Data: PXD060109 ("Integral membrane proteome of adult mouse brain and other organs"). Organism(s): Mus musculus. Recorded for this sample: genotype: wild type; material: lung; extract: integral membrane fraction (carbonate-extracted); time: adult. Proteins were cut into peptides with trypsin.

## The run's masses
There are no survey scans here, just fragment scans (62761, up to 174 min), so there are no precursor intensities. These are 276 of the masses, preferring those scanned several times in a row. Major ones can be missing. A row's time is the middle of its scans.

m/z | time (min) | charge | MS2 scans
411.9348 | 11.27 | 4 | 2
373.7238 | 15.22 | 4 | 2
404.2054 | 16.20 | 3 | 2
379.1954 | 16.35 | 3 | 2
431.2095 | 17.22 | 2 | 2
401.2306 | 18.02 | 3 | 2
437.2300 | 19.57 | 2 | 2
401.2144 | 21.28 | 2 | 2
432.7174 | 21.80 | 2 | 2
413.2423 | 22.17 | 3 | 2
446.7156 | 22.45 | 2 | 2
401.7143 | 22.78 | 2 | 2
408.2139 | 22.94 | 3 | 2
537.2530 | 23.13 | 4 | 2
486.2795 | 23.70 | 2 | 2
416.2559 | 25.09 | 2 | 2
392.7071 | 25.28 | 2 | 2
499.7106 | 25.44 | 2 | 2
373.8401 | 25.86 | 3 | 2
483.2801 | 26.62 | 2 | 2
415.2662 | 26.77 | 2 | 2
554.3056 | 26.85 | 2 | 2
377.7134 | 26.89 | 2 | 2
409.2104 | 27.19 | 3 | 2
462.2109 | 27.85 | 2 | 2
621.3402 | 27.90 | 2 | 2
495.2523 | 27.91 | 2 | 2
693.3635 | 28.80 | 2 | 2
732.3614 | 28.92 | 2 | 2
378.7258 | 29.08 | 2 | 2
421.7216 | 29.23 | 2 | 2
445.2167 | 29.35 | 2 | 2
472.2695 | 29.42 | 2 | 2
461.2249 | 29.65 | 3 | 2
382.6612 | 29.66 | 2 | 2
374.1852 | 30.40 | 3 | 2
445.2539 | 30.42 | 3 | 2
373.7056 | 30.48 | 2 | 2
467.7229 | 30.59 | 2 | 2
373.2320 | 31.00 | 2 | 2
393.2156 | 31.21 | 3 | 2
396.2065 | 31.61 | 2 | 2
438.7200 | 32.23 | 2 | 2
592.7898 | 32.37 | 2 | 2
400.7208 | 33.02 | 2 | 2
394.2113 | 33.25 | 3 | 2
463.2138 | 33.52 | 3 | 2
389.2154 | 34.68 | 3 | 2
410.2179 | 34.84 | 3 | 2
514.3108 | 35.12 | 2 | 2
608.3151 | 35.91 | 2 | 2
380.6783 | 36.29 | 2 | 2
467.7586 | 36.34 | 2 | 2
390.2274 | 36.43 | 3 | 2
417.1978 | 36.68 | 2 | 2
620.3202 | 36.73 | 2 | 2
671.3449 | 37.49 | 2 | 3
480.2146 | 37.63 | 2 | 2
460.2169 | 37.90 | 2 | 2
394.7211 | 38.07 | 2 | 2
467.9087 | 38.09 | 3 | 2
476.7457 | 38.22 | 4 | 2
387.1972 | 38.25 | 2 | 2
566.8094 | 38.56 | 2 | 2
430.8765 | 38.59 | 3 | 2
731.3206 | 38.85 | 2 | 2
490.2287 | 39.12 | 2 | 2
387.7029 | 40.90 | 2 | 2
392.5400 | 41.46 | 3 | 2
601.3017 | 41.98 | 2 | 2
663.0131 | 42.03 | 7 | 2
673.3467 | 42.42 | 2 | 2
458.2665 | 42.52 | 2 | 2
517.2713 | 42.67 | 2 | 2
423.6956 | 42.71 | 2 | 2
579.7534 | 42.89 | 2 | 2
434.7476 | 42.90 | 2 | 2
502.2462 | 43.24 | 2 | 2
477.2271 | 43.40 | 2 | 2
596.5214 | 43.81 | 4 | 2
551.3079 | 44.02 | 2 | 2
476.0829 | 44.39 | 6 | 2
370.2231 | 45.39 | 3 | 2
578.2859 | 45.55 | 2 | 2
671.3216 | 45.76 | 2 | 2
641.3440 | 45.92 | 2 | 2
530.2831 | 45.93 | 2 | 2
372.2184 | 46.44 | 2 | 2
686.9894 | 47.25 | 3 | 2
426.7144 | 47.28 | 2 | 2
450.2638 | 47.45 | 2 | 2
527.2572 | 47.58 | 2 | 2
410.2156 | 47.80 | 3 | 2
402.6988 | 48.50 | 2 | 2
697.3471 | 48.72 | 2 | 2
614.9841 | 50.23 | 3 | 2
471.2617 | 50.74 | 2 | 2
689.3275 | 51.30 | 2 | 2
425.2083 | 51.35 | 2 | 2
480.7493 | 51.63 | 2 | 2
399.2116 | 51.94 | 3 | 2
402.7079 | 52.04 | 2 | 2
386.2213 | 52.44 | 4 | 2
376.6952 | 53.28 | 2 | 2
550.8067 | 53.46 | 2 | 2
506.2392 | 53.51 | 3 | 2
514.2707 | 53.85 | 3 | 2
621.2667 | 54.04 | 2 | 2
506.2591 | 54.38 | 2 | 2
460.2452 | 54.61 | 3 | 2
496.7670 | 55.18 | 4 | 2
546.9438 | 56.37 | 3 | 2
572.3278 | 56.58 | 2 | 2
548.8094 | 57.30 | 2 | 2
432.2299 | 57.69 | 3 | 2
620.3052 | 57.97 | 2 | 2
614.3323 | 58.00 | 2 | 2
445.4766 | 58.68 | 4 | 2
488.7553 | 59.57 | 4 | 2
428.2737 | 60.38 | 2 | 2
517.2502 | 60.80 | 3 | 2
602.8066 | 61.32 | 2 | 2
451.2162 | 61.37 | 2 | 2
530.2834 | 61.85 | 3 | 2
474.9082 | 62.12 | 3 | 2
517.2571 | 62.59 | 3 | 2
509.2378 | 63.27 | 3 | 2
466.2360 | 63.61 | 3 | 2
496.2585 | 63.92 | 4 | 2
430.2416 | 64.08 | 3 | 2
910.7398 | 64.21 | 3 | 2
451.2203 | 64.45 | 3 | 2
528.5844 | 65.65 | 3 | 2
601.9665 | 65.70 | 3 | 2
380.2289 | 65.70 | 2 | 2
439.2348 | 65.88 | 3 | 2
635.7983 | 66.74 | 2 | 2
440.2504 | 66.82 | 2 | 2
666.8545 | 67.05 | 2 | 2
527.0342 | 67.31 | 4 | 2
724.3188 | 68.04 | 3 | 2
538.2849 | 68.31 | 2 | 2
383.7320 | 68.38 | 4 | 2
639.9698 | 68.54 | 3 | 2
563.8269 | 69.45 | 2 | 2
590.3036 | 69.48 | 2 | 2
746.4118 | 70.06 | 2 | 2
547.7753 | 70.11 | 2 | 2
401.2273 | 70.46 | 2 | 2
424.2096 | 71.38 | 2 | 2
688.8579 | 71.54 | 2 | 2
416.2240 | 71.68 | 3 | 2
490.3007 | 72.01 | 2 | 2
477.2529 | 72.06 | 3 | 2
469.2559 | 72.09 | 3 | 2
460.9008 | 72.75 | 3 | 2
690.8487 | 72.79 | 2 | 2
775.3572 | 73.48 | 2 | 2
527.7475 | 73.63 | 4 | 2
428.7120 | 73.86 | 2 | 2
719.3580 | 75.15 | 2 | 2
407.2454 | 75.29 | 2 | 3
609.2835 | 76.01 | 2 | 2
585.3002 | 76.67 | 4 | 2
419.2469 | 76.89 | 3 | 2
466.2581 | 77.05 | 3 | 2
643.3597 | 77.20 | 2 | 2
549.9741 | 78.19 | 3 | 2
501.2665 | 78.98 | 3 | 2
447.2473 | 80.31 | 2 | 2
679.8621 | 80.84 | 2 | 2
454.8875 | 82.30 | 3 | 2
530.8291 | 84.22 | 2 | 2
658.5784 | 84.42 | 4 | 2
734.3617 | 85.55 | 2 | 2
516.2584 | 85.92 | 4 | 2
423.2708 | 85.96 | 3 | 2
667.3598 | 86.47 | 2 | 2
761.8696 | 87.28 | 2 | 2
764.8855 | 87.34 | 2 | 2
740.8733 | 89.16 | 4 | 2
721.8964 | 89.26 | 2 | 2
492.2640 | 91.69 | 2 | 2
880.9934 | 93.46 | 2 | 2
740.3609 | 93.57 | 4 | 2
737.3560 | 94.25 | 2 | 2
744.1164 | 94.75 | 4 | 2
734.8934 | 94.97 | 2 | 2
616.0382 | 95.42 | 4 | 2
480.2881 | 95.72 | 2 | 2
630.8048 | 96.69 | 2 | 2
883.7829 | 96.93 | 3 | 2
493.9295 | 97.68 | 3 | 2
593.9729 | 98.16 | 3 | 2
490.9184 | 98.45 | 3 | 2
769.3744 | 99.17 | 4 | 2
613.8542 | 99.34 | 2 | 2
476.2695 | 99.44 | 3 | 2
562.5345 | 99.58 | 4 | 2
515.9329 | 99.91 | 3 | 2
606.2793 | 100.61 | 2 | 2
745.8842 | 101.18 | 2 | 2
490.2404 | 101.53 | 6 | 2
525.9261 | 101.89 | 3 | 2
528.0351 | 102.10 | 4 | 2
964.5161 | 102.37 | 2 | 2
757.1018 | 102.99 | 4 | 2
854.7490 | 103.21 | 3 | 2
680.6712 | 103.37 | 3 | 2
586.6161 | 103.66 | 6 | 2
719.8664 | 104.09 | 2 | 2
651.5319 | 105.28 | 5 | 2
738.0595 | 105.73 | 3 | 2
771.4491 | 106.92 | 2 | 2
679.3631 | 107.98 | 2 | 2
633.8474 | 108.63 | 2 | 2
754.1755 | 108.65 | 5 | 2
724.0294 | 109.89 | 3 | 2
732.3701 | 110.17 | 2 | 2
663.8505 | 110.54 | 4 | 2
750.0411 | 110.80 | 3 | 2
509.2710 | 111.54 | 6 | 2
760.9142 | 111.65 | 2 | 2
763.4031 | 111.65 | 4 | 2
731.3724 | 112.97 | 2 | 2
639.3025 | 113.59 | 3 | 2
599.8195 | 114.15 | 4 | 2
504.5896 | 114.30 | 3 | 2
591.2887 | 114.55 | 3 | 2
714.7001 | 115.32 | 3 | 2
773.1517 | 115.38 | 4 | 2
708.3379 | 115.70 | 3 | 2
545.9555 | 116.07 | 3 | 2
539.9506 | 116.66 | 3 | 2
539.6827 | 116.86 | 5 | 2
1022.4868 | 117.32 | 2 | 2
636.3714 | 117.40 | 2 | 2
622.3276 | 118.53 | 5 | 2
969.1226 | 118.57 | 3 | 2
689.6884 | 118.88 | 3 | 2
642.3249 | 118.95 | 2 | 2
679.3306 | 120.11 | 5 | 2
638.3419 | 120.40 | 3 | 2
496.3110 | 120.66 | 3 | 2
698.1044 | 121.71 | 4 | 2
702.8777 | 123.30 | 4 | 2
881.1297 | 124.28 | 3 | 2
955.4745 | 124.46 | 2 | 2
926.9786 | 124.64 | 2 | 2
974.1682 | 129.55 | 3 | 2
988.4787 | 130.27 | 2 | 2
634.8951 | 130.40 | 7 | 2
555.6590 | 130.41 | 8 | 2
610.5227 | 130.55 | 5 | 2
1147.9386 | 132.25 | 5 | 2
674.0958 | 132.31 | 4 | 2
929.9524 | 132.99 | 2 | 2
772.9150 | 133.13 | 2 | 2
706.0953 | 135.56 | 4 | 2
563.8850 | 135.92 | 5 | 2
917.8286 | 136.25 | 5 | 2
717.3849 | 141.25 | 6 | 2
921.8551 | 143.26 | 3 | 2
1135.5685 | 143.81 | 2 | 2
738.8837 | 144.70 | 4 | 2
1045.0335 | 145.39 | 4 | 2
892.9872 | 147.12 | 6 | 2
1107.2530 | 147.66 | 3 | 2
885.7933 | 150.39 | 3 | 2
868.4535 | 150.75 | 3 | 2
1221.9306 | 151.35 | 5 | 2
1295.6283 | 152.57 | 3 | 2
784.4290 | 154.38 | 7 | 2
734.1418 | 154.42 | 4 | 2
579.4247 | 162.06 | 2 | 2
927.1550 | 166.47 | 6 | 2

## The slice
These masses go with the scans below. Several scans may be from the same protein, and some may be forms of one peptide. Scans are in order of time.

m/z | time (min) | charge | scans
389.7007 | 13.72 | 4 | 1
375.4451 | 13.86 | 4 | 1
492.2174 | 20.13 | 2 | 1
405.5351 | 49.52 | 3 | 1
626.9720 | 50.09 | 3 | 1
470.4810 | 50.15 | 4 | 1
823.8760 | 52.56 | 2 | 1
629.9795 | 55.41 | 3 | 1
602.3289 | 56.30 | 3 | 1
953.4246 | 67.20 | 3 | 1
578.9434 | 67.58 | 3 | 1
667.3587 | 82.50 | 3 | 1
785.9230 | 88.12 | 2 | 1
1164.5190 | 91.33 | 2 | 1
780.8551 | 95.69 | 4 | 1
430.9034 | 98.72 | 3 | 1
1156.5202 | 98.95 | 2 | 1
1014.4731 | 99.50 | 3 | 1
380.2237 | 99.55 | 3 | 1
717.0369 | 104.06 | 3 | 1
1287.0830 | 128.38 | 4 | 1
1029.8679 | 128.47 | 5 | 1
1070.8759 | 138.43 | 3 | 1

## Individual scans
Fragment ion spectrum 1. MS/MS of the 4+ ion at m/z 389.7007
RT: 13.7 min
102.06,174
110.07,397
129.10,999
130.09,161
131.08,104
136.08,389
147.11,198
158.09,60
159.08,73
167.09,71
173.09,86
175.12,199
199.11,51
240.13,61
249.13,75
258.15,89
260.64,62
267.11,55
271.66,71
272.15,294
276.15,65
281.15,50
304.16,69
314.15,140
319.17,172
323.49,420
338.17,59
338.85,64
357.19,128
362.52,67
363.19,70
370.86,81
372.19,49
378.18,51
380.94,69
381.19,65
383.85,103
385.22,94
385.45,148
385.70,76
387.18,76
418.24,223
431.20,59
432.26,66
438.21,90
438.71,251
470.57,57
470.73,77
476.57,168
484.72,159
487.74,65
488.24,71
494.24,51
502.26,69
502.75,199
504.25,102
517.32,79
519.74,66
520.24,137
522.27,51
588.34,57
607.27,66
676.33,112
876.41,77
Sequences that fit:
1) RVEHH[Carbamidomethyl]DHAVVSGR 30%
2) RVEHHDH[Carbamidomethyl]AVVSGR 30%
3) RVEHHD[Carbamidomethyl]HAVVSGR 5%
4) RVEH[Carbamidomethyl]HDHAVVSGR 5%
Same sequence; the site is what is uncertain.
Source protein: Apoptosis-inducing factor 1, mitochondrial (Aifm1, Q9Z0X1), if the peptide is right
Peak annotations, taking the likeliest candidate: 102.06 = E immonium | 110.07 = H immonium | 158.09 = y1-17 | 175.12 = y1 | 319.17 = y3 | 323.49 = b7(3+) | 385.22 = b3 | 385.45 = prec-17(4+) | 385.70 = prec-17(4+) iso1 | 418.24 = y4 | 484.72 = b7(2+) | 520.24 = b8(2+) | 522.27 = b4 | 588.34 = y6

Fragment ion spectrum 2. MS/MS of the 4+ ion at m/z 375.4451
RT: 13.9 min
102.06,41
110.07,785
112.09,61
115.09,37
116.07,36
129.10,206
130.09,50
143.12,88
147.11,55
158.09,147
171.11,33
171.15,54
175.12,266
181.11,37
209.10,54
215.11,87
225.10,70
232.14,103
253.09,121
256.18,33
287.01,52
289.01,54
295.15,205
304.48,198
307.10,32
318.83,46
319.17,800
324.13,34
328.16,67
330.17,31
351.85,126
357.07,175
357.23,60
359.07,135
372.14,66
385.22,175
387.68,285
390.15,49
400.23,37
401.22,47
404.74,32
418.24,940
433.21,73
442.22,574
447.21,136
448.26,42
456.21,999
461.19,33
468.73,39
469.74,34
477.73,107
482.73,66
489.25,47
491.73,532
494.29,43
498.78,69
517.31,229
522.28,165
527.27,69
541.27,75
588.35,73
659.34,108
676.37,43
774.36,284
Sequences that fit:
1) RVEHHDHAVVSGR 99%
Source protein: Apoptosis-inducing factor 1, mitochondrial (Aifm1, Q9Z0X1)
Peak annotations: 102.06 = E immonium | 110.07 = H immonium | 112.09 = R-17 immonium | 143.12 = internal-AV-28 | 158.09 = y1-17 | 171.11 = internal-AV | 175.12 = y1 | 181.11 = internal-HA-28 | 209.10 = internal-HA | 215.11 = y2-17 | 225.10 = internal-HD-28 | 232.14 = y2 | 253.09 = internal-HD | 256.18 = b2 | 304.48 = b7(3+) | 319.17 = y3 | 324.13 = internal-DHA | 328.16 = b8(3+) | 330.17 = b5(2+) | 357.23 = a3 | 385.22 = b3 | 387.68 = b6(2+) | 390.15 = internal-HHD | 400.23 = y4-18 | 401.22 = y4-17 | 418.24 = y4 | 442.22 = b12(3+) | 447.21 = b7-18(2+) | 456.21 = b7(2+) | 461.19 = internal-HDHA | 482.73 = b8-18(2+) | 489.25 = y9(2+) | 491.73 = b8(2+) | 494.29 = a4 | 517.31 = y5 | 522.28 = b4 | 541.27 = b9(2+) | 588.35 = y6 | 659.34 = b5 | 774.36 = b6

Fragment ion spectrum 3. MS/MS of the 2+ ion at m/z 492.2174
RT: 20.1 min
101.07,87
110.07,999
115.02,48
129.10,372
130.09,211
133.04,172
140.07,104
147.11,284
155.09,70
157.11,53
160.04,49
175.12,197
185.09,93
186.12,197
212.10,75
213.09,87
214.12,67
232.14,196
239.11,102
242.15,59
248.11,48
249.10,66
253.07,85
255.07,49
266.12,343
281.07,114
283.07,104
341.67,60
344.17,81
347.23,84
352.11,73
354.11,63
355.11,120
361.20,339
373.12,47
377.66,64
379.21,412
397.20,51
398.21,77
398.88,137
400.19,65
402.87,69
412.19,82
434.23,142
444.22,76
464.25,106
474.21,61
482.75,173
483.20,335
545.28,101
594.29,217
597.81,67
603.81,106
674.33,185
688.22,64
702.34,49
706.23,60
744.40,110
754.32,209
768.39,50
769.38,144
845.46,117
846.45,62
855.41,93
Sequences that fit:
1) QTC[Carbamidomethyl]C[Carbamidomethyl]SSLK 98%
Source protein: Integrin alpha-1 (Itga1, Q3V3R4)
Peak annotations: 101.07 = a1 | 129.10 = y1-18 | 130.09 = y1-17 | 133.04 = C(cam) immonium | 147.11 = y1 | 212.10 = b2-18 | 213.09 = b2-17 | 347.23 = y3 | 373.12 = b3-17 | 377.66 = y6(2+) | 594.29 = y5 | 706.23 = b6-18 | 754.32 = y6

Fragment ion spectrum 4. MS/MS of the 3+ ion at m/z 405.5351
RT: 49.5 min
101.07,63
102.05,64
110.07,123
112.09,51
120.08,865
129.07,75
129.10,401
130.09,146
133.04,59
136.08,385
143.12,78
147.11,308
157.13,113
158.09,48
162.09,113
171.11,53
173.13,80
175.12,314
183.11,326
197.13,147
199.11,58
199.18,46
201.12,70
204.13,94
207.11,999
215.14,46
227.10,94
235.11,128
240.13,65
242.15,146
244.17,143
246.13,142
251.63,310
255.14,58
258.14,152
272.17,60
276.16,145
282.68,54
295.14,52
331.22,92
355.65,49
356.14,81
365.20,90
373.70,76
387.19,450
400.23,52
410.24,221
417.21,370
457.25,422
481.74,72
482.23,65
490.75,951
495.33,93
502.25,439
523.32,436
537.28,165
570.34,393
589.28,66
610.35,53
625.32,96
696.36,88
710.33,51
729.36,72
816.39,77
Sequences that fit:
1) SFFSGTQERR 99%
Source protein: Integrin alpha-1 (Itga1, Q3V3R4)
Peak annotations: 101.07 = Q immonium | 102.05 = E immonium | 112.09 = R-17 immonium | 120.08 = F immonium | 158.09 = y1-17 | 175.12 = y1 | 207.11 = a2 | 235.11 = b2 | 331.22 = y2 | 373.70 = y6(2+) | 417.21 = y7(2+) | 481.74 = y8-18(2+) | 482.23 = y8-17(2+) | 490.75 = y8(2+) | 729.36 = y6-17 | 816.39 = y7-17
Probable second peptide in the scan: AGLLGQPR, 2+, precursor 406.24. Ions: 129.07 = b2 | 242.15 = b3 | 272.17 = y2 | 400.23 = y3 | 457.25 = y4 | 570.34 = y5

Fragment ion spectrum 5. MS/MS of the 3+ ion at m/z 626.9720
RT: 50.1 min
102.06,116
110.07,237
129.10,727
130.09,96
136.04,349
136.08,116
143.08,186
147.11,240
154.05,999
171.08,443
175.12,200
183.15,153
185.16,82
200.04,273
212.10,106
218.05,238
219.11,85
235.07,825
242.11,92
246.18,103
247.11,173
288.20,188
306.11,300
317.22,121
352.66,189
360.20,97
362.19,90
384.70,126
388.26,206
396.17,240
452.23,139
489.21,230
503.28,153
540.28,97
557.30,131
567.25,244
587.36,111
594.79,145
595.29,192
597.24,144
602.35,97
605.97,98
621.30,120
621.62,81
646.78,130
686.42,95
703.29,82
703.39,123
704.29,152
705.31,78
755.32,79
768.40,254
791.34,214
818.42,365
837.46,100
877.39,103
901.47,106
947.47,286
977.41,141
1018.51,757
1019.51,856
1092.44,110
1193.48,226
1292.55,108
Sequences that fit:
1) KVM[Oxidation]VIVTDGESHDNYR 99%
Source protein: Integrin alpha-1 (Itga1, Q3V3R4)
Peak annotations: 102.06 = E immonium | 110.07 = H immonium | 136.08 = Y immonium | 175.12 = y1 | 352.66 = y5(2+) | 360.20 = internal-M[Oxidation]VI | 396.17 = y6(2+) | 452.23 = y3 | 489.21 = y8(2+) | 567.25 = y4 | 587.36 = b5 | 597.24 = y10(2+) | 621.30 = prec-17(3+) | 646.78 = y11(2+) | 686.42 = b6 | 791.34 = y6 | 977.41 = y8 | 1092.44 = y9 | 1193.48 = y10 | 1292.55 = y11
Probable second peptide in the scan: SM[Oxidation]AEDTVDAAVK, 2+, precursor 626.79. Ions: 147.11 = y1 | 235.07 = b2 | 246.18 = y2 | 306.11 = b3 | 317.22 = y3 | 388.26 = y4 | 503.28 = y5 | 602.35 = y6 | 818.42 = y8 | 947.47 = y9 | 1018.51 = y10

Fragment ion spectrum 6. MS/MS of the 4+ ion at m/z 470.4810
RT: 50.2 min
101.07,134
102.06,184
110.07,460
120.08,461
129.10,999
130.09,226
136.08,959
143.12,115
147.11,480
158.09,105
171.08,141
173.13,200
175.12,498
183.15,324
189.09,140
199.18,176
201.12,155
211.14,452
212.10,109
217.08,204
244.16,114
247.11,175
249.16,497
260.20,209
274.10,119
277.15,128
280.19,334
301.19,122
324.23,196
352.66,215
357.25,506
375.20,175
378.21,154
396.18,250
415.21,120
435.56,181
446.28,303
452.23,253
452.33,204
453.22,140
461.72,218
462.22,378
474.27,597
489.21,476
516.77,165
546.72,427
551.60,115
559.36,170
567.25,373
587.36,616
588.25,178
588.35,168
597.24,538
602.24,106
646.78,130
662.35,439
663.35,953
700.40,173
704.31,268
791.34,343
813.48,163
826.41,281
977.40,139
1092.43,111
Same neutral mass as scan 5, at another charge and at about the same time. Shared peaks include scan 5's y5(2+), y6, y6(2+), y8, y8(2+), y9, y10(2+) and y11(2+).
Sequences that fit:
1) KVM[Oxidation]VIVTDGESHDNYR 99%
Source protein: Integrin alpha-1 (Itga1, Q3V3R4)
Peak annotations: 102.06 = E immonium | 110.07 = H immonium | 136.08 = Y immonium | 158.09 = y1-17 | 173.13 = internal-VT-28 | 175.12 = y1 | 189.09 = internal-TD-28 | 201.12 = internal-VT | 211.14 = b2-17 | 217.08 = internal-TD | 247.11 = internal-VM[Oxidation] | 274.10 = internal-TDG | 352.66 = y5(2+) | 375.20 = b3 | 396.18 = y6(2+) | 446.28 = a4 | 452.23 = y3 | 474.27 = b4 | 489.21 = y8(2+) | 546.72 = y9(2+) | 559.36 = a5 | 567.25 = y4 | 587.36 = b5 | 597.24 = y10(2+) | 646.78 = y11(2+) | 704.31 = y5 | 791.34 = y6 | 977.40 = y8 | 1092.43 = y9

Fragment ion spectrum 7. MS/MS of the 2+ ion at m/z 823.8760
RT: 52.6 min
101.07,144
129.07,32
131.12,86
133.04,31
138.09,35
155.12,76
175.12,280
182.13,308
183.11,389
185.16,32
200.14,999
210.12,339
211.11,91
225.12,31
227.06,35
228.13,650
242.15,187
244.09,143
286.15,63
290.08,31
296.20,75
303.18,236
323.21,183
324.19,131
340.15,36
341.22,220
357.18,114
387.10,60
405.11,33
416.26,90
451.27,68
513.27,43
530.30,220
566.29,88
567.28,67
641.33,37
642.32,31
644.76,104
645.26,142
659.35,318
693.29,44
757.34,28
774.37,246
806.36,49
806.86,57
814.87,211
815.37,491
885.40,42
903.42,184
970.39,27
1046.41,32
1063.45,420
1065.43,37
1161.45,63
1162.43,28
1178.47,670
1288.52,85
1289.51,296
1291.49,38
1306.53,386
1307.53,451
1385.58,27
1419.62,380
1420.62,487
Sequences that fit:
1) QVIQDC[Carbamidomethyl]EDENIQR 99%
Source protein: Integrin alpha-1 (Itga1, Q3V3R4)
Peak annotations: 101.07 = a1 | 133.04 = C(cam) immonium | 175.12 = y1 | 200.14 = a2 | 210.12 = b2-18 | 211.11 = b2-17 | 228.13 = b2 | 242.15 = internal-IQ | 244.09 = internal-QD | 286.15 = y2-17 | 303.18 = y2 | 323.21 = b3-18 | 324.19 = b3-17 | 341.22 = b3 | 357.18 = internal-IQD | 387.10 = internal-DC[Carbamidomethyl]E-18 | 405.11 = internal-DC[Carbamidomethyl]E | 416.26 = y3 | 451.27 = b4-18 | 513.27 = y4-17 | 530.30 = y4 | 566.29 = b5-18 | 641.33 = y5-18 | 642.32 = y5-17 | 644.76 = y10-18(2+) | 645.26 = y10-18(2+) iso1 | 659.35 = y5 | 757.34 = y6-17 | 774.37 = y6 | 814.87 = prec-18(2+) | 885.40 = y7-18 | 903.42 = y7 | 970.39 = b8-18 | 1046.41 = y8-17 | 1063.45 = y8 | 1161.45 = y9-17 | 1178.47 = y9 | 1288.52 = y10-18 | 1289.51 = y10-17 | 1306.53 = y10 | 1307.53 = y10 iso1 | 1419.62 = y11 | 1420.62 = y11 iso1

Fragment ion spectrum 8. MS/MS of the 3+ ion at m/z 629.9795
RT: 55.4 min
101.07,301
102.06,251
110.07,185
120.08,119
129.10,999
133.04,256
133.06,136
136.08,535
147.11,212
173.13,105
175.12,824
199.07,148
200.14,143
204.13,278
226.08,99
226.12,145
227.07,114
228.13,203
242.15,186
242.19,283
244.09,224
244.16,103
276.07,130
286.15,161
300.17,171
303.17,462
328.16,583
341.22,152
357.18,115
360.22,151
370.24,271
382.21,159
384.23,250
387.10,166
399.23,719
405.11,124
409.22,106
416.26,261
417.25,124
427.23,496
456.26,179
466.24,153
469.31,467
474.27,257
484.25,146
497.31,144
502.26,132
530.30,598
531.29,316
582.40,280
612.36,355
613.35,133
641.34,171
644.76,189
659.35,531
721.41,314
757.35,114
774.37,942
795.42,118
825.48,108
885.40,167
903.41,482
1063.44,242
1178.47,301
Relative to scan 7, this peptide measures about 241.18 Da heavier. Recurring here: that scan's y2, y3, y4, y5, y6, y7, y8 and y9. Shifted by that mass: that scan's b2 to 469.31 (b4 here), b3 to 582.40 (b5 here).
Sequences that fit:
1) LKQVIQDC[Carbamidomethyl]EDENIQR 99%
Source protein: Integrin alpha-1 (Itga1, Q3V3R4)
Peak annotations: 101.07 = Q immonium | 102.06 = E immonium | 133.04 = C(cam) immonium | 175.12 = y1 | 200.14 = internal-QV-28 | 228.13 = internal-QV | 242.15 = internal-IQ | 242.19 = b2 | 244.09 = internal-QD | 276.07 = internal-DC[Carbamidomethyl] | 286.15 = y2-17 | 303.17 = y2 | 341.22 = internal-QVI | 357.18 = internal-IQD | 370.24 = b3 | 387.10 = internal-DC[Carbamidomethyl]E-18 | 399.23 = y3-17 | 405.11 = internal-DC[Carbamidomethyl]E | 416.26 = y3 | 469.31 = b4 | 484.25 = b8-18(2+) | 530.30 = y4 | 582.40 = b5 | 641.34 = y5-18 | 644.76 = y10-18(2+) | 659.35 = y5 | 757.35 = y6-17 | 774.37 = y6 | 825.48 = b7 | 885.40 = y7-18 | 903.41 = y7 | 1063.44 = y8 | 1178.47 = y9

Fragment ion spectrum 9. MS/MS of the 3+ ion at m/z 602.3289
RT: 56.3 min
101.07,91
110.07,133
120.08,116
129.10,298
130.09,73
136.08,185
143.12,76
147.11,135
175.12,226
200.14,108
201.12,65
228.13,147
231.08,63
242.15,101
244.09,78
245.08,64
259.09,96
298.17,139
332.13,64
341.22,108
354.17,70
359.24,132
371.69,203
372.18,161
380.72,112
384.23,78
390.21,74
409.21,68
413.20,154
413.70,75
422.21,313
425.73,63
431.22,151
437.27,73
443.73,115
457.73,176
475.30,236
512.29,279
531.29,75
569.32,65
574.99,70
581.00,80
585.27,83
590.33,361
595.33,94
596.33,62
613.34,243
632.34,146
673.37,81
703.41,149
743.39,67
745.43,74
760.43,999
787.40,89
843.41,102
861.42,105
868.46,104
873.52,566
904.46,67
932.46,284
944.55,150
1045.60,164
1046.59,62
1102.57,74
Sequences that fit:
1) RGGLQTM[Oxidation]TALGIDTARK 99%
Source protein: Integrin alpha-1 (Itga1, Q3V3R4)
Peak annotations: 101.07 = Q immonium | 129.10 = y1-18 | 130.09 = y1-17 | 147.11 = y1 | 228.13 = internal-GGL | 242.15 = internal-LQ | 298.17 = b6-18(2+) | 371.69 = b7-18(2+) | 372.18 = b7-17(2+) | 380.72 = y7(2+) | 384.23 = b4 | 422.21 = b8-18(2+) | 431.22 = b8(2+) | 437.27 = y8(2+) | 457.73 = b9-18(2+) | 475.30 = y4 | 512.29 = b5 | 531.29 = y15(3+) | 581.00 = prec-64(3+) | 590.33 = y5 | 595.33 = b6-18 | 596.33 = prec-18(3+) | 613.34 = b6 | 703.41 = y6 | 760.43 = y7 | 843.41 = b8-18 | 861.42 = b8 | 868.46 = b9-64 | 873.52 = y8 | 904.46 = a9 | 932.46 = b9 | 944.55 = y9 | 1045.60 = y10 | 1102.57 = b11

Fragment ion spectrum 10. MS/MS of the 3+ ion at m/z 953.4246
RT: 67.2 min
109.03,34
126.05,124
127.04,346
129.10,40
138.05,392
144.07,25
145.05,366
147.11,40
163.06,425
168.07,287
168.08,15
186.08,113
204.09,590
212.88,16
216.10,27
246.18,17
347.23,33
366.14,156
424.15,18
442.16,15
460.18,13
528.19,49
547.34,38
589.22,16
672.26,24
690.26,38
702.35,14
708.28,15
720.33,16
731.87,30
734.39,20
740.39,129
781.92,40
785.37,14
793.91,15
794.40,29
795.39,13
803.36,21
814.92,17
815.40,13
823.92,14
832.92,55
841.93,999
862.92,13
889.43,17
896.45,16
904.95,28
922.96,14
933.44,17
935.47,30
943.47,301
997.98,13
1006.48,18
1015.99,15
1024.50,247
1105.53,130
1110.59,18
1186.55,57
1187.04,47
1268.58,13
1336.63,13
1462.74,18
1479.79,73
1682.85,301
Sequences that fit:
1) SQNDKFN[Glycan:HexNAc2Hex6]VSLTVK 90%
Source protein: Integrin alpha-1 (Itga1, Q3V3R4)
Peak annotations: 129.10 = y1-18 | 138.05 = ox HexNAc fragment | 144.07 = ox HexNAc fragment | 147.11 = y1 | 168.07 = ox HexNAc-2H2O | 186.08 = ox HexNAc-H2O | 204.09 = ox HexNAc | 216.10 = b2 | 246.18 = y2 | 347.23 = y3 | 366.14 = ox HexHexNAc | 528.19 = ox Hex2HexNAc | 547.34 = y5 | 720.33 = b6 | 740.39 = Y0(2+) | 841.93 = Y1(2+) | 933.44 = b8 | 943.47 = Y2(2+) | 1024.50 = Y3(2+) | 1105.53 = Y4(2+) | 1186.55 = Y5(2+) | 1479.79 = Y0 | 1682.85 = Y1

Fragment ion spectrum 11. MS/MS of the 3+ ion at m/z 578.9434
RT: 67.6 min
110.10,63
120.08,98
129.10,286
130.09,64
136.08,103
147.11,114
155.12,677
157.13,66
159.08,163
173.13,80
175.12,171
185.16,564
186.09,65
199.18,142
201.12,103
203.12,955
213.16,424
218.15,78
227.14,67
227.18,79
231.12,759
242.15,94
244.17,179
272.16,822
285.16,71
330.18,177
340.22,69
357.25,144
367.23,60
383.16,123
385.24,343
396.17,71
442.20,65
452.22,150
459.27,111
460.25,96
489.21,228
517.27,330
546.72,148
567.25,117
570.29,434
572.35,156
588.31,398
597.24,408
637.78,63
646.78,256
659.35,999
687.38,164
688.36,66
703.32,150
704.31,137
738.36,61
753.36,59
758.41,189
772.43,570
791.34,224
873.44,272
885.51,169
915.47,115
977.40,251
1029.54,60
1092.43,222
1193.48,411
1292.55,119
Relative to scan 5, this peptide measures about 144.09 Da lighter. Shared peaks include scan 5's y6(2+), y8, y8(2+), y9, y10, y10(2+), y11 and y11(2+).
Sequences that fit:
1) VMVIVTDGESHDNYR 99%
Source protein: Integrin alpha-1 (Itga1, Q3V3R4)
Peak annotations: 136.08 = Y immonium | 175.12 = y1 | 203.12 = a2 | 231.12 = b2 | 330.18 = b3 | 396.17 = y6(2+) | 452.22 = y3 | 489.21 = y8(2+) | 546.72 = y9(2+) | 567.25 = y4 | 597.24 = y10(2+) | 637.78 = y11-18(2+) | 646.78 = y11(2+) | 703.32 = y12(2+) | 704.31 = y5 | 758.41 = b7 | 791.34 = y6 | 977.40 = y8 | 1092.43 = y9 | 1193.48 = y10 | 1292.55 = y11
Probable second peptide in the scan: TGLLIAAGGGGAAK, 2+, precursor 578.84. Ions: 147.11 = y1 | 159.08 = b2 | 218.15 = y2 | 272.16 = b3 | 385.24 = b4 | 460.25 = y6 | 517.27 = y7 | 659.35 = y9 | 772.43 = y10 | 885.51 = y11

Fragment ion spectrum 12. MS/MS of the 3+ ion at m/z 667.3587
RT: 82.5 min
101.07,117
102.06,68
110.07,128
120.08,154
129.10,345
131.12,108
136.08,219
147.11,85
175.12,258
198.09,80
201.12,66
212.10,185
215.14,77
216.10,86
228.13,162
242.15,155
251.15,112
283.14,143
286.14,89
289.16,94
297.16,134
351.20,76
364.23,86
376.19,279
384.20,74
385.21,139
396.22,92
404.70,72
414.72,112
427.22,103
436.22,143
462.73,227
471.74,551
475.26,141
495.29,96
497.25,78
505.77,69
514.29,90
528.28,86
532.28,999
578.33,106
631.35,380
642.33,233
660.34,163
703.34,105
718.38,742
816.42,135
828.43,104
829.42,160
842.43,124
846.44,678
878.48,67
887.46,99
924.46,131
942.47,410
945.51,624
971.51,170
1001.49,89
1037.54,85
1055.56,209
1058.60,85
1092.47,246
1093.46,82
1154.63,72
Sequences that fit:
1) EGVKVM[Oxidation]PNAIVQSVGVSGGR 99%
Source protein: Apoptosis-inducing factor 1, mitochondrial (Aifm1, Q9Z0X1)
Peak annotations: 101.07 = Q immonium | 102.06 = a1 | 175.12 = y1 | 198.09 = internal-QS-18 | 212.10 = internal-PN | 216.10 = internal-QS | 228.13 = internal-VQ | 283.14 = internal-PNA | 286.14 = b3 | 289.16 = y3 | 376.19 = y4 | 396.22 = b4-18 | 414.72 = y9-18(2+) | 427.22 = b8-18(2+) | 436.22 = b8(2+) | 462.73 = b9-18(2+) | 471.74 = b9(2+) | 475.26 = y5 | 495.29 = b5-18 | 528.28 = b10(2+) | 532.28 = y6 | 631.35 = y7 | 642.33 = b6-18 | 660.34 = b6 | 718.38 = y8 | 828.43 = y9-18 | 829.42 = y9-17 | 846.44 = y9 | 878.48 = b9-64 | 924.46 = b9-18 | 942.47 = b9 | 945.51 = y10 | 1037.54 = b10-18 | 1055.56 = b10 | 1058.60 = y11 | 1154.63 = b11

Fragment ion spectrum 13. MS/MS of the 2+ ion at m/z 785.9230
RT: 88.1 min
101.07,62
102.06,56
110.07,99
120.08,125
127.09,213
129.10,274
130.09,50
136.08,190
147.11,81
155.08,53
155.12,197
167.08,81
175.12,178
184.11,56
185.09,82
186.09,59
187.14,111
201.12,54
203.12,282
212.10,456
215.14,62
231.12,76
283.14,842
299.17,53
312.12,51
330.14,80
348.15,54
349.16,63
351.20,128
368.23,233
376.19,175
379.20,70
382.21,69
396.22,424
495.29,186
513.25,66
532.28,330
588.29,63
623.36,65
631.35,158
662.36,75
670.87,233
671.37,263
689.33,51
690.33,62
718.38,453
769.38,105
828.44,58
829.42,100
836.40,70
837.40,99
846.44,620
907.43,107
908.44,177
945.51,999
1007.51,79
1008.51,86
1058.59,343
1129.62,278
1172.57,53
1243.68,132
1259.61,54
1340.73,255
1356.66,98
Against scan 12, this peptide measures about 429.22 Da lighter. Recurring here: that scan's y1, y4, y6, y7, y8, y9, y10 and y11. Shifted by that mass: that scan's b6 to 231.12 (b2 here), b9 to 513.25 (b5 here).
Sequences that fit:
1) VMPNAIVQSVGVSGGR 99%
Source protein: Apoptosis-inducing factor 1, mitochondrial (Aifm1, Q9Z0X1)
Peak annotations: 101.07 = Q immonium | 175.12 = y1 | 184.11 = internal-PN-28 | 186.09 = internal-NA | 203.12 = a2 | 212.10 = internal-PN | 231.12 = b2 | 283.14 = internal-PNA | 299.17 = internal-NAI | 376.19 = y4 | 396.22 = internal-PNAI | 495.29 = internal-PNAIV | 513.25 = b5 | 532.28 = y6 | 631.35 = y7 | 662.36 = y14-17(2+) | 670.87 = y14(2+) | 671.37 = y14(2+) iso1 | 718.38 = y8 | 828.44 = y9-18 | 829.42 = y9-17 | 846.44 = y9 | 945.51 = y10 | 1058.59 = y11 | 1129.62 = y12 | 1243.68 = y13 | 1340.73 = y14

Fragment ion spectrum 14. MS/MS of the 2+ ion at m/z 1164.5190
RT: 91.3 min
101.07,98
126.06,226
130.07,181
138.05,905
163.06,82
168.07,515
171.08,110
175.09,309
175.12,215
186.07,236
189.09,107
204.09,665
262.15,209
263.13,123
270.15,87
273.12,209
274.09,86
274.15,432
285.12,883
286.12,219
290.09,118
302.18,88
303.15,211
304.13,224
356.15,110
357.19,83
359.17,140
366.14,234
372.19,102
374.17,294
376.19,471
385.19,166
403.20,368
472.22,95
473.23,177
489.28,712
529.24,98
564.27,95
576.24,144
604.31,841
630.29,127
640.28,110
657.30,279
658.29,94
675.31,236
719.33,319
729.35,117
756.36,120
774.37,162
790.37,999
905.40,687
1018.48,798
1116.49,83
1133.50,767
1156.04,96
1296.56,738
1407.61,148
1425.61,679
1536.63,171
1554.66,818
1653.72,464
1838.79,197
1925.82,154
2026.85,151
Sequences that fit:
1) VW[Oxidation]TSGQVEEYDLDADDINSR 70%
Source protein: Aquaporin-1 (Aqp1, Q02013), if the peptide is right
Peak annotations: 101.07 = Q immonium | 171.08 = internal-TS-18 | 175.12 = y1 | 189.09 = internal-TS | 262.15 = y2 | 273.12 = internal-SGQ | 274.15 = a2 | 304.13 = internal-W[Oxidation]T | 359.17 = y3-17 | 372.19 = internal-SGQV | 374.17 = internal-TSGQ | 376.19 = y3 | 385.19 = b3-18 | 403.20 = b3 | 472.22 = b4-18 | 489.28 = y4 | 529.24 = b5-18 | 604.31 = y5 | 640.28 = y11-17(2+) | 657.30 = b6-18 | 675.31 = b6 | 719.33 = y6 | 756.36 = b7-18 | 774.37 = b7 | 790.37 = y7 | 905.40 = y8 | 1018.48 = y9 | 1116.49 = y10-17 | 1133.50 = y10 | 1296.56 = y11 | 1407.61 = y12-18 | 1425.61 = y12 | 1536.63 = y13-18 | 1554.66 = y13 | 1653.72 = y14 | 1838.79 = y16 | 1925.82 = y17

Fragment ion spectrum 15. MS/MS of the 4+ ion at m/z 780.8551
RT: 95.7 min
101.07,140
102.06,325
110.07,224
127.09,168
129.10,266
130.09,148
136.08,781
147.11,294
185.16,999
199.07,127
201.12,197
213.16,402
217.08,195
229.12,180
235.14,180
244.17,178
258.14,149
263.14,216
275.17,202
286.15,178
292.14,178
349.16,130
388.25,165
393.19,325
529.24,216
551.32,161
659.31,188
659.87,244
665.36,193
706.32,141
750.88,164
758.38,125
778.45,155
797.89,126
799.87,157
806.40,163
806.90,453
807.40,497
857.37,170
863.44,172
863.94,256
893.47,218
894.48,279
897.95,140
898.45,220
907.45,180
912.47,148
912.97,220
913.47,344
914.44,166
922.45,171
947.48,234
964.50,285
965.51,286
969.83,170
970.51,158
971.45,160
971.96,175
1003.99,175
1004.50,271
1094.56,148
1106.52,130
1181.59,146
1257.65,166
Sequences that fit:
1) VWTSGQVEEYDLDADDINS[Phospho]RVEM[Oxidation]KPK 65%
Source protein: Aquaporin-1 (Aqp1, Q02013), if the peptide is right
Peak annotations: 101.07 = Q immonium | 102.06 = E immonium | 129.10 = y1-18 | 130.09 = y1-17 | 136.08 = Y immonium | 147.11 = y1 | 244.17 = y2 | 286.15 = b2 | 659.31 = b6 | 750.88 = y13-98(2+) | 758.38 = b7 | 799.87 = y13(2+) | 857.37 = y14(2+) | 922.45 = y16-98(2+) | 1003.99 = y17-98(2+)

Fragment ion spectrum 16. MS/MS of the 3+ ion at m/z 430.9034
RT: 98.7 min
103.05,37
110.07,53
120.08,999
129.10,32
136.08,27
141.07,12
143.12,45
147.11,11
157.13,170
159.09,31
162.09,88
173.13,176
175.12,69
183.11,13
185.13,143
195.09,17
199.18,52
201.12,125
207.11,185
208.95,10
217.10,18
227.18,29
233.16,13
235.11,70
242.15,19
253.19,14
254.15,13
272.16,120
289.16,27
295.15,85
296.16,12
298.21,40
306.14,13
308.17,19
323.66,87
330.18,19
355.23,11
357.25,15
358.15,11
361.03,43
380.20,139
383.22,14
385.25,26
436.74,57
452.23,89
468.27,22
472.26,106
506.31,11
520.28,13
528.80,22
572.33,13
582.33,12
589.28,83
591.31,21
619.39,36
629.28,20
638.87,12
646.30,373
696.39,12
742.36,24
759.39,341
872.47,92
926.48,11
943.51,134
Sequences that fit:
1) FSIAILGHYNR 99%
Source protein: Integrin alpha-1 (Itga1, Q3V3R4)
Peak annotations: 110.07 = H immonium | 120.08 = F immonium | 136.08 = Y immonium | 157.13 = internal-IA-28 | 173.13 = internal-SI-28 | 175.12 = y1 | 183.11 = internal-SI-18 | 185.13 = internal-IA | 195.09 = internal-GH | 199.18 = internal-IL-28 | 201.12 = internal-SI | 207.11 = a2 | 217.10 = b2-18 | 227.18 = internal-IL | 235.11 = b2 | 254.15 = internal-SIA-18 | 272.16 = internal-SIA | 289.16 = y2 | 295.15 = y4(2+) | 298.21 = internal-IAI | 308.17 = internal-LGH | 323.66 = y5(2+) | 330.18 = b3-18 | 355.23 = internal-AILG | 358.15 = internal-GHY | 380.20 = y6(2+) | 385.25 = internal-SIAI | 436.74 = y7(2+) | 452.23 = y3 | 472.26 = y8(2+) | 528.80 = y9(2+) | 589.28 = y4 | 629.28 = y5-17 | 646.30 = y5 | 742.36 = y6-17 | 759.39 = y6 | 872.47 = y7 | 926.48 = y8-17 | 943.51 = y8

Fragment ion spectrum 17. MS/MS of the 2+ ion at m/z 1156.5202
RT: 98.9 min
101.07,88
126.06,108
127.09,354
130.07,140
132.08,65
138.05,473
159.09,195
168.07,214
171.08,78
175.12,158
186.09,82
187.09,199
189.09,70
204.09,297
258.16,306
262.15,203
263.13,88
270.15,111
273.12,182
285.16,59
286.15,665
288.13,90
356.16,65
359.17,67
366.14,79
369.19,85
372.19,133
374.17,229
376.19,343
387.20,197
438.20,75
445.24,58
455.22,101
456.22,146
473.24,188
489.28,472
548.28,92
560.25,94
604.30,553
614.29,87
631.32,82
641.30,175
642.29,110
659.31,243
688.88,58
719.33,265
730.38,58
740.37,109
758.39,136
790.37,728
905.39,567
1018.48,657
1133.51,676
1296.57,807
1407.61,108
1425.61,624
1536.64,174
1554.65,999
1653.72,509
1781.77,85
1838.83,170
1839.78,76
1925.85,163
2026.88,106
Sequences that fit:
1) VWTSGQVEEYDLDADDINSR 99%
Source protein: Aquaporin-1 (Aqp1, Q02013)
Peak annotations: 101.07 = Q immonium | 159.09 = W immonium | 171.08 = internal-TS-18 | 175.12 = y1 | 189.09 = internal-TS | 258.16 = a2 | 262.15 = y2 | 273.12 = internal-SGQ | 285.16 = internal-GQV | 286.15 = b2 | 288.13 = internal-WT | 359.17 = y3-17 | 369.19 = b3-18 | 372.19 = internal-SGQV | 374.17 = internal-TSGQ | 376.19 = y3 | 387.20 = b3 | 456.22 = b4-18 | 489.28 = y4 | 604.30 = y5 | 631.32 = a6 | 641.30 = b6-18 | 642.29 = b6-17 | 659.31 = b6 | 719.33 = y6 | 740.37 = b7-18 | 790.37 = y7 | 905.39 = y8 | 1018.48 = y9 | 1133.51 = y10 | 1296.57 = y11 | 1407.61 = y12-18 | 1425.61 = y12 | 1536.64 = y13-18 | 1554.65 = y13 | 1653.72 = y14 | 1781.77 = y15 | 1925.85 = y17 | 2026.88 = y18

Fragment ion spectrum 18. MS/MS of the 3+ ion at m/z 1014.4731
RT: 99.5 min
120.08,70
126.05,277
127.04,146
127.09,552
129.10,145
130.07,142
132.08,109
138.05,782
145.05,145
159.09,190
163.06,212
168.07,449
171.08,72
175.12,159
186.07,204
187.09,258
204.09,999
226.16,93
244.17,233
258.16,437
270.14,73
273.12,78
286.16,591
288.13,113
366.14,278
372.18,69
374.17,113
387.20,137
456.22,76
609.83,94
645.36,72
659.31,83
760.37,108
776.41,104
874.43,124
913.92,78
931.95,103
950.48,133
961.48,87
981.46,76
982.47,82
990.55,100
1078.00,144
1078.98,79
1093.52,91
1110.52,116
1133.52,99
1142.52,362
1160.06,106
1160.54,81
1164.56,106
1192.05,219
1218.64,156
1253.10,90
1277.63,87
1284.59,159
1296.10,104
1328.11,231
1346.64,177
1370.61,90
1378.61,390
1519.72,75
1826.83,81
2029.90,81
Against scan 17, this peptide measures about 729.37 Da heavier. Recurring here: that scan's b2, b3 and b6. Moved by the same mass: that scan's y4 to 1218.64 (y10 here), y7 to 1519.72 (y13 here).
Sequences that fit:
1) VWTSGQVEEYDLDADDIN[Deamidated]SRVEM[Oxidation]KPK 85%
Source protein: Aquaporin-1 (Aqp1, Q02013)
Peak annotations: 129.10 = y1-18 | 159.09 = W immonium | 226.16 = y2-18 | 244.17 = y2 | 258.16 = a2 | 273.12 = internal-SGQ | 286.16 = b2 | 374.17 = internal-TSGQ | 387.20 = b3 | 456.22 = b4-18 | 609.83 = y10(2+) | 659.31 = b6 | 760.37 = y13(2+) | 874.43 = y15(2+) | 931.95 = y16(2+) | 990.55 = y8 | 1078.00 = y18(2+) | 1110.52 = y19-64(2+) | 1133.52 = y19-18(2+) | 1142.52 = y19(2+) | 1160.06 = y20-64(2+) | 1192.05 = y20(2+) | 1218.64 = y10 | 1284.59 = y22(2+) | 1296.10 = y23-64(2+) | 1328.11 = y23(2+) | 1346.64 = y24-64(2+) | 1378.61 = y24(2+) | 1519.72 = y13

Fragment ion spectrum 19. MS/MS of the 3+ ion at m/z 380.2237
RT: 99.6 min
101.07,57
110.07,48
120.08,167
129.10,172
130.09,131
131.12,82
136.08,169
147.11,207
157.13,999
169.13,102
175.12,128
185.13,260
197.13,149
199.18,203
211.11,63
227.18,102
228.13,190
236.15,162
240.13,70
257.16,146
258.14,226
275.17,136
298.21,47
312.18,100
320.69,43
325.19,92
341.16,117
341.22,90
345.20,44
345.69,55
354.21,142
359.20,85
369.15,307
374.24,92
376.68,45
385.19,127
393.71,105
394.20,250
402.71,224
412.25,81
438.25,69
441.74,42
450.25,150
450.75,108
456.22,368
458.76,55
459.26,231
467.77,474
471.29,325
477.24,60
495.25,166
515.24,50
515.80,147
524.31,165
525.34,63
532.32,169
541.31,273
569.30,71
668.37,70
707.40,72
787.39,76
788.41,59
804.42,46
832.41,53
Sequences that fit: no peptide assigned

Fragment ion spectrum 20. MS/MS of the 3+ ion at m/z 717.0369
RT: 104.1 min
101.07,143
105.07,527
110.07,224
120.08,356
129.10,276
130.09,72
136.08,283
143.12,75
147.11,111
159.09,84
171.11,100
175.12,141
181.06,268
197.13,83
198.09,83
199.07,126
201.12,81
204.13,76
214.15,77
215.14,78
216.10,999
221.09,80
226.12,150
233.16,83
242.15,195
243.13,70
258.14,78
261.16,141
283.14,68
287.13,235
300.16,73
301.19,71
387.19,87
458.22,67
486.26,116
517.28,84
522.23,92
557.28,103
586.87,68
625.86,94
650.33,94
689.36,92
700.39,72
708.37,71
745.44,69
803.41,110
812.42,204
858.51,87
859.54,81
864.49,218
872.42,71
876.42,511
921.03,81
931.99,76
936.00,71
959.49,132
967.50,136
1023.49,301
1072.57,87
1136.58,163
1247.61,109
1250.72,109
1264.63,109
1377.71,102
Sequences that fit:
1) SQASGIEVIQLFPEKGNM[Oxidation]GK 99%
Source protein: Apoptosis-inducing factor 1, mitochondrial (Aifm1, Q9Z0X1)
Peak annotations: 101.07 = Q immonium | 120.08 = F immonium | 129.10 = y1-18 | 130.09 = y1-17 | 143.12 = internal-GI-28 | 147.11 = y1 | 171.11 = internal-GI | 198.09 = b2-18 | 199.07 = b2-17 | 204.13 = y2 | 214.15 = internal-IQ-28 | 216.10 = b2 | 233.16 = internal-LF-28 | 242.15 = internal-IQ | 258.14 = internal-EK | 261.16 = internal-LF | 287.13 = b3 | 300.16 = internal-GIE | 387.19 = internal-SGIE | 522.23 = y5 | 650.33 = y6 | 689.36 = y12(2+) | 803.41 = y14(2+) | 812.42 = y8-64 | 876.42 = y8 | 931.99 = y17(2+) | 959.49 = y9-64 | 967.50 = y18(2+) | 1023.49 = y9 | 1072.57 = y10-64 | 1136.58 = y10 | 1247.61 = y11-17 | 1264.63 = y11 | 1377.71 = y12

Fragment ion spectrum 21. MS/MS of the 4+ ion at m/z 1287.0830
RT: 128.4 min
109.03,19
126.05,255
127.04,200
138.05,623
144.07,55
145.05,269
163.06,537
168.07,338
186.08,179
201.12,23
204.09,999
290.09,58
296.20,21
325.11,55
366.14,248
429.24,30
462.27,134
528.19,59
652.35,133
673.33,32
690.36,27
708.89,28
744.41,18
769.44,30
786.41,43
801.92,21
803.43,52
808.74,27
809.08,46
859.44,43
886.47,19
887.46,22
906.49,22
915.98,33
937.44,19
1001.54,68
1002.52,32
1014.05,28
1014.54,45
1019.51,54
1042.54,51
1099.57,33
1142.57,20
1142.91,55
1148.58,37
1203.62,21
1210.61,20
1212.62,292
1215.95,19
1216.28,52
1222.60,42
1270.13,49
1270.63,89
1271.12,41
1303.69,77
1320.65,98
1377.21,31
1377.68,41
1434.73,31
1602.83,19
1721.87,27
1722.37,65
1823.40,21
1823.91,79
Sequences that fit:
1) VTLDFNLTDPENGPVLDDALPNSVHGHIPFAK, glycosylated (about 1703 Da of glycan, composition uncertain) 90%
Source protein: Integrin alpha-1 (Itga1, Q3V3R4)
Peak annotations: 138.05 = ox HexNAc fragment | 144.07 = ox HexNAc fragment | 168.07 = ox HexNAc-2H2O | 186.08 = ox HexNAc-H2O | 201.12 = b2 | 204.09 = ox HexNAc | 296.20 = b3-18 | 366.14 = ox HexHexNAc | 429.24 = b4 | 462.27 = y4 | 528.19 = ox Hex2HexNAc | 652.35 = y12(2+) | 708.89 = y13(2+) | 744.41 = y14(2+) | 769.44 = y7 | 786.41 = b7-17 | 801.92 = y15(2+) | 803.43 = b7 | 808.74 = y23(3+) | 809.08 = y23(3+) iso1 | 859.44 = y16(2+) | 886.47 = b8-18 | 887.46 = b8-17 | 906.49 = y8 | 915.98 = y17(2+) | 1014.05 = y19(2+) | 1014.54 = y19(2+) iso1 | 1019.51 = b9 | 1042.54 = y20(2+) | 1099.57 = y21(2+) | 1203.62 = y23-18(2+) | 1212.62 = y23(2+) | 1215.95 = Y1(3+) | 1216.28 = Y1(3+) iso1 | 1270.13 = y24(2+) | 1270.63 = y24(2+) iso1 | 1303.69 = y12 | 1320.65 = y25(2+) | 1377.21 = y26(2+) | 1602.83 = y15 | 1721.87 = Y0(2+) | 1722.37 = Y0(2+) iso1 | 1823.40 = Y1(2+) | 1823.91 = Y1(2+) iso1

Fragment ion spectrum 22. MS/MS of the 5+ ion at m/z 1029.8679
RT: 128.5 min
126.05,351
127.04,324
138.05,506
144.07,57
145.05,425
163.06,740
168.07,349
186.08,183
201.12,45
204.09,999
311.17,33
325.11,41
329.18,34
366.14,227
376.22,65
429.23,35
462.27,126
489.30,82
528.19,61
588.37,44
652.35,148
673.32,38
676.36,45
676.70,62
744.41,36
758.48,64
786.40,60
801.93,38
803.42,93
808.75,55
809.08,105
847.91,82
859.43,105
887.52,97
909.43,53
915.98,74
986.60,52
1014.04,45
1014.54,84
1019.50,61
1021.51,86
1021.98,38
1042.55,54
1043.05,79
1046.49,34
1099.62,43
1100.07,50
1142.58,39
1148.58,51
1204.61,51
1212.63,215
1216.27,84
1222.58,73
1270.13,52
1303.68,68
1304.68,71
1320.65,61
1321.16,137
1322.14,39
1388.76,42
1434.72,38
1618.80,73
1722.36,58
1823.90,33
Sequences that fit: unknown

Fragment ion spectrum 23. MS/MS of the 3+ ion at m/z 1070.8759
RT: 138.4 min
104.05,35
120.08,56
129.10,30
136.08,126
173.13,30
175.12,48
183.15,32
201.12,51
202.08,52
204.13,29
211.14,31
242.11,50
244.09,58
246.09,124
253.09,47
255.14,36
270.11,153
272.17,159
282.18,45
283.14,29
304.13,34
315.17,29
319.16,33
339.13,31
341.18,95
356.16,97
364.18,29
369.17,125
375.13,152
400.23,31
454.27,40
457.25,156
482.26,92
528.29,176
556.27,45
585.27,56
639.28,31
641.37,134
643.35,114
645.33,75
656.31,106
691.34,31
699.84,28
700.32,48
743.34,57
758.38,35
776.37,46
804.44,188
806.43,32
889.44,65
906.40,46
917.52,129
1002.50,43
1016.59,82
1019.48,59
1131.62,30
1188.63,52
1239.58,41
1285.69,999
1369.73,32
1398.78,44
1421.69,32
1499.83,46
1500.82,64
Sequences that fit:
1) MNEPLASYLGYTVNSATIPGDVLYIAGQPR 99%
Source protein: Integrin alpha-1 (Itga1, Q3V3R4)
Peak annotations: 104.05 = M immonium | 136.08 = Y immonium | 175.12 = y1 | 183.15 = internal-PL-28 | 201.12 = internal-TV | 202.08 = internal-NS | 211.14 = internal-PL | 244.09 = internal-NE | 246.09 = b2 | 255.14 = y2-17 | 270.11 = internal-PGD | 272.17 = y2 | 282.18 = internal-PLA | 283.14 = internal-GQP | 315.17 = internal-TVN | 364.18 = internal-SYL | 369.17 = internal-PGDV | 375.13 = b3 | 400.23 = y3 | 457.25 = y4 | 482.26 = internal-PGDVL | 528.29 = y5 | 585.27 = b5 | 639.28 = b6-17 | 641.37 = y6 | 643.35 = y12(2+) | 656.31 = b6 | 743.34 = b7 | 804.44 = y7 | 906.40 = b8 | 917.52 = y8 | 1016.59 = y9 | 1019.48 = b9 | 1131.62 = y10 | 1188.63 = y11 | 1239.58 = b11 | 1285.69 = y12 | 1398.78 = y13 | 1421.69 = b13-18 | 1499.83 = y14 | 1500.82 = y14 iso1

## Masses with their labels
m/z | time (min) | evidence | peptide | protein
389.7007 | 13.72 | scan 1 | RVEHH[Carbamidomethyl]DHAVVSGR (only a guess) | Aifm1, if the peptide is right
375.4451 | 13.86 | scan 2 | RVEHHDHAVVSGR | Aifm1
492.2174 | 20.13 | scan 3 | QTC[Carbamidomethyl]C[Carbamidomethyl]SSLK | Itga1
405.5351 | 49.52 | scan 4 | SFFSGTQERR | Itga1
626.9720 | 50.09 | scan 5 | KVM[Oxidation]VIVTDGESHDNYR | Itga1
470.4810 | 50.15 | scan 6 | KVM[Oxidation]VIVTDGESHDNYR | Itga1
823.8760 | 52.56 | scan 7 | QVIQDC[Carbamidomethyl]EDENIQR | Itga1
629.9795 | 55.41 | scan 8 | LKQVIQDC[Carbamidomethyl]EDENIQR | Itga1
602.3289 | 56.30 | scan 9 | RGGLQTM[Oxidation]TALGIDTARK | Itga1
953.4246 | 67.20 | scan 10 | SQNDKFN[Glycan:HexNAc2Hex6]VSLTVK | Itga1
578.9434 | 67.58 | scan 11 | VMVIVTDGESHDNYR | Itga1
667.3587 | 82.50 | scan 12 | EGVKVM[Oxidation]PNAIVQSVGVSGGR | Aifm1
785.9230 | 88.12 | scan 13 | VMPNAIVQSVGVSGGR | Aifm1
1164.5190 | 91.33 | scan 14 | VW[Oxidation]TSGQVEEYDLDADDINSR (uncertain) | Aqp1, if the peptide is right
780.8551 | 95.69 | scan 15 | VWTSGQVEEYDLDADDINS[Phospho]RVEM[Oxidation]KPK (uncertain) | Aqp1, if the peptide is right
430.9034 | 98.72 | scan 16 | FSIAILGHYNR | Itga1
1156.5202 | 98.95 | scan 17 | VWTSGQVEEYDLDADDINSR | Aqp1
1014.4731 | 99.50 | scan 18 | VWTSGQVEEYDLDADDIN[Deamidated]SRVEM[Oxidation]KPK | Aqp1
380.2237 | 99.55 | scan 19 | not assigned | -
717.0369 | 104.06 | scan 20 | SQASGIEVIQLFPEKGNM[Oxidation]GK | Aifm1
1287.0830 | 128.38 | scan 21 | VTLDFNLTDPENGPVLDDALPNSVHGHIPFAK plus an N-glycan near 1703 Da; its composition is open | Itga1
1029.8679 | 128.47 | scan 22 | not assigned | -
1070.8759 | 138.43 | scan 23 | MNEPLASYLGYTVNSATIPGDVLYIAGQPR | Itga1

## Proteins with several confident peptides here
- Scans 2, 12, 13 and 20: 4 peptides of Apoptosis-inducing factor 1, mitochondrial (Aifm1, Q9Z0X1). These scans cover residues 322-341, 358-377 and 450-462 of its 612 residues. Scan 1 may belong here too.
- Scans 3, 4, 5, 6, 7, 8, 9, 10, 11, 16, 21 and 23: 11 peptides of Integrin alpha-1 (Itga1, Q3V3R4). These scans cover residues 243-259, 274-315, 428-457, 546-553, 734-743, 774-805 and 833-845 of its 1179 residues.
- Scans 17 and 18: 2 peptides of Aquaporin-1 (Aqp1, Q02013). These scans cover residues 244-269 of its 269 residues. Scans 14 and 15 may belong here too.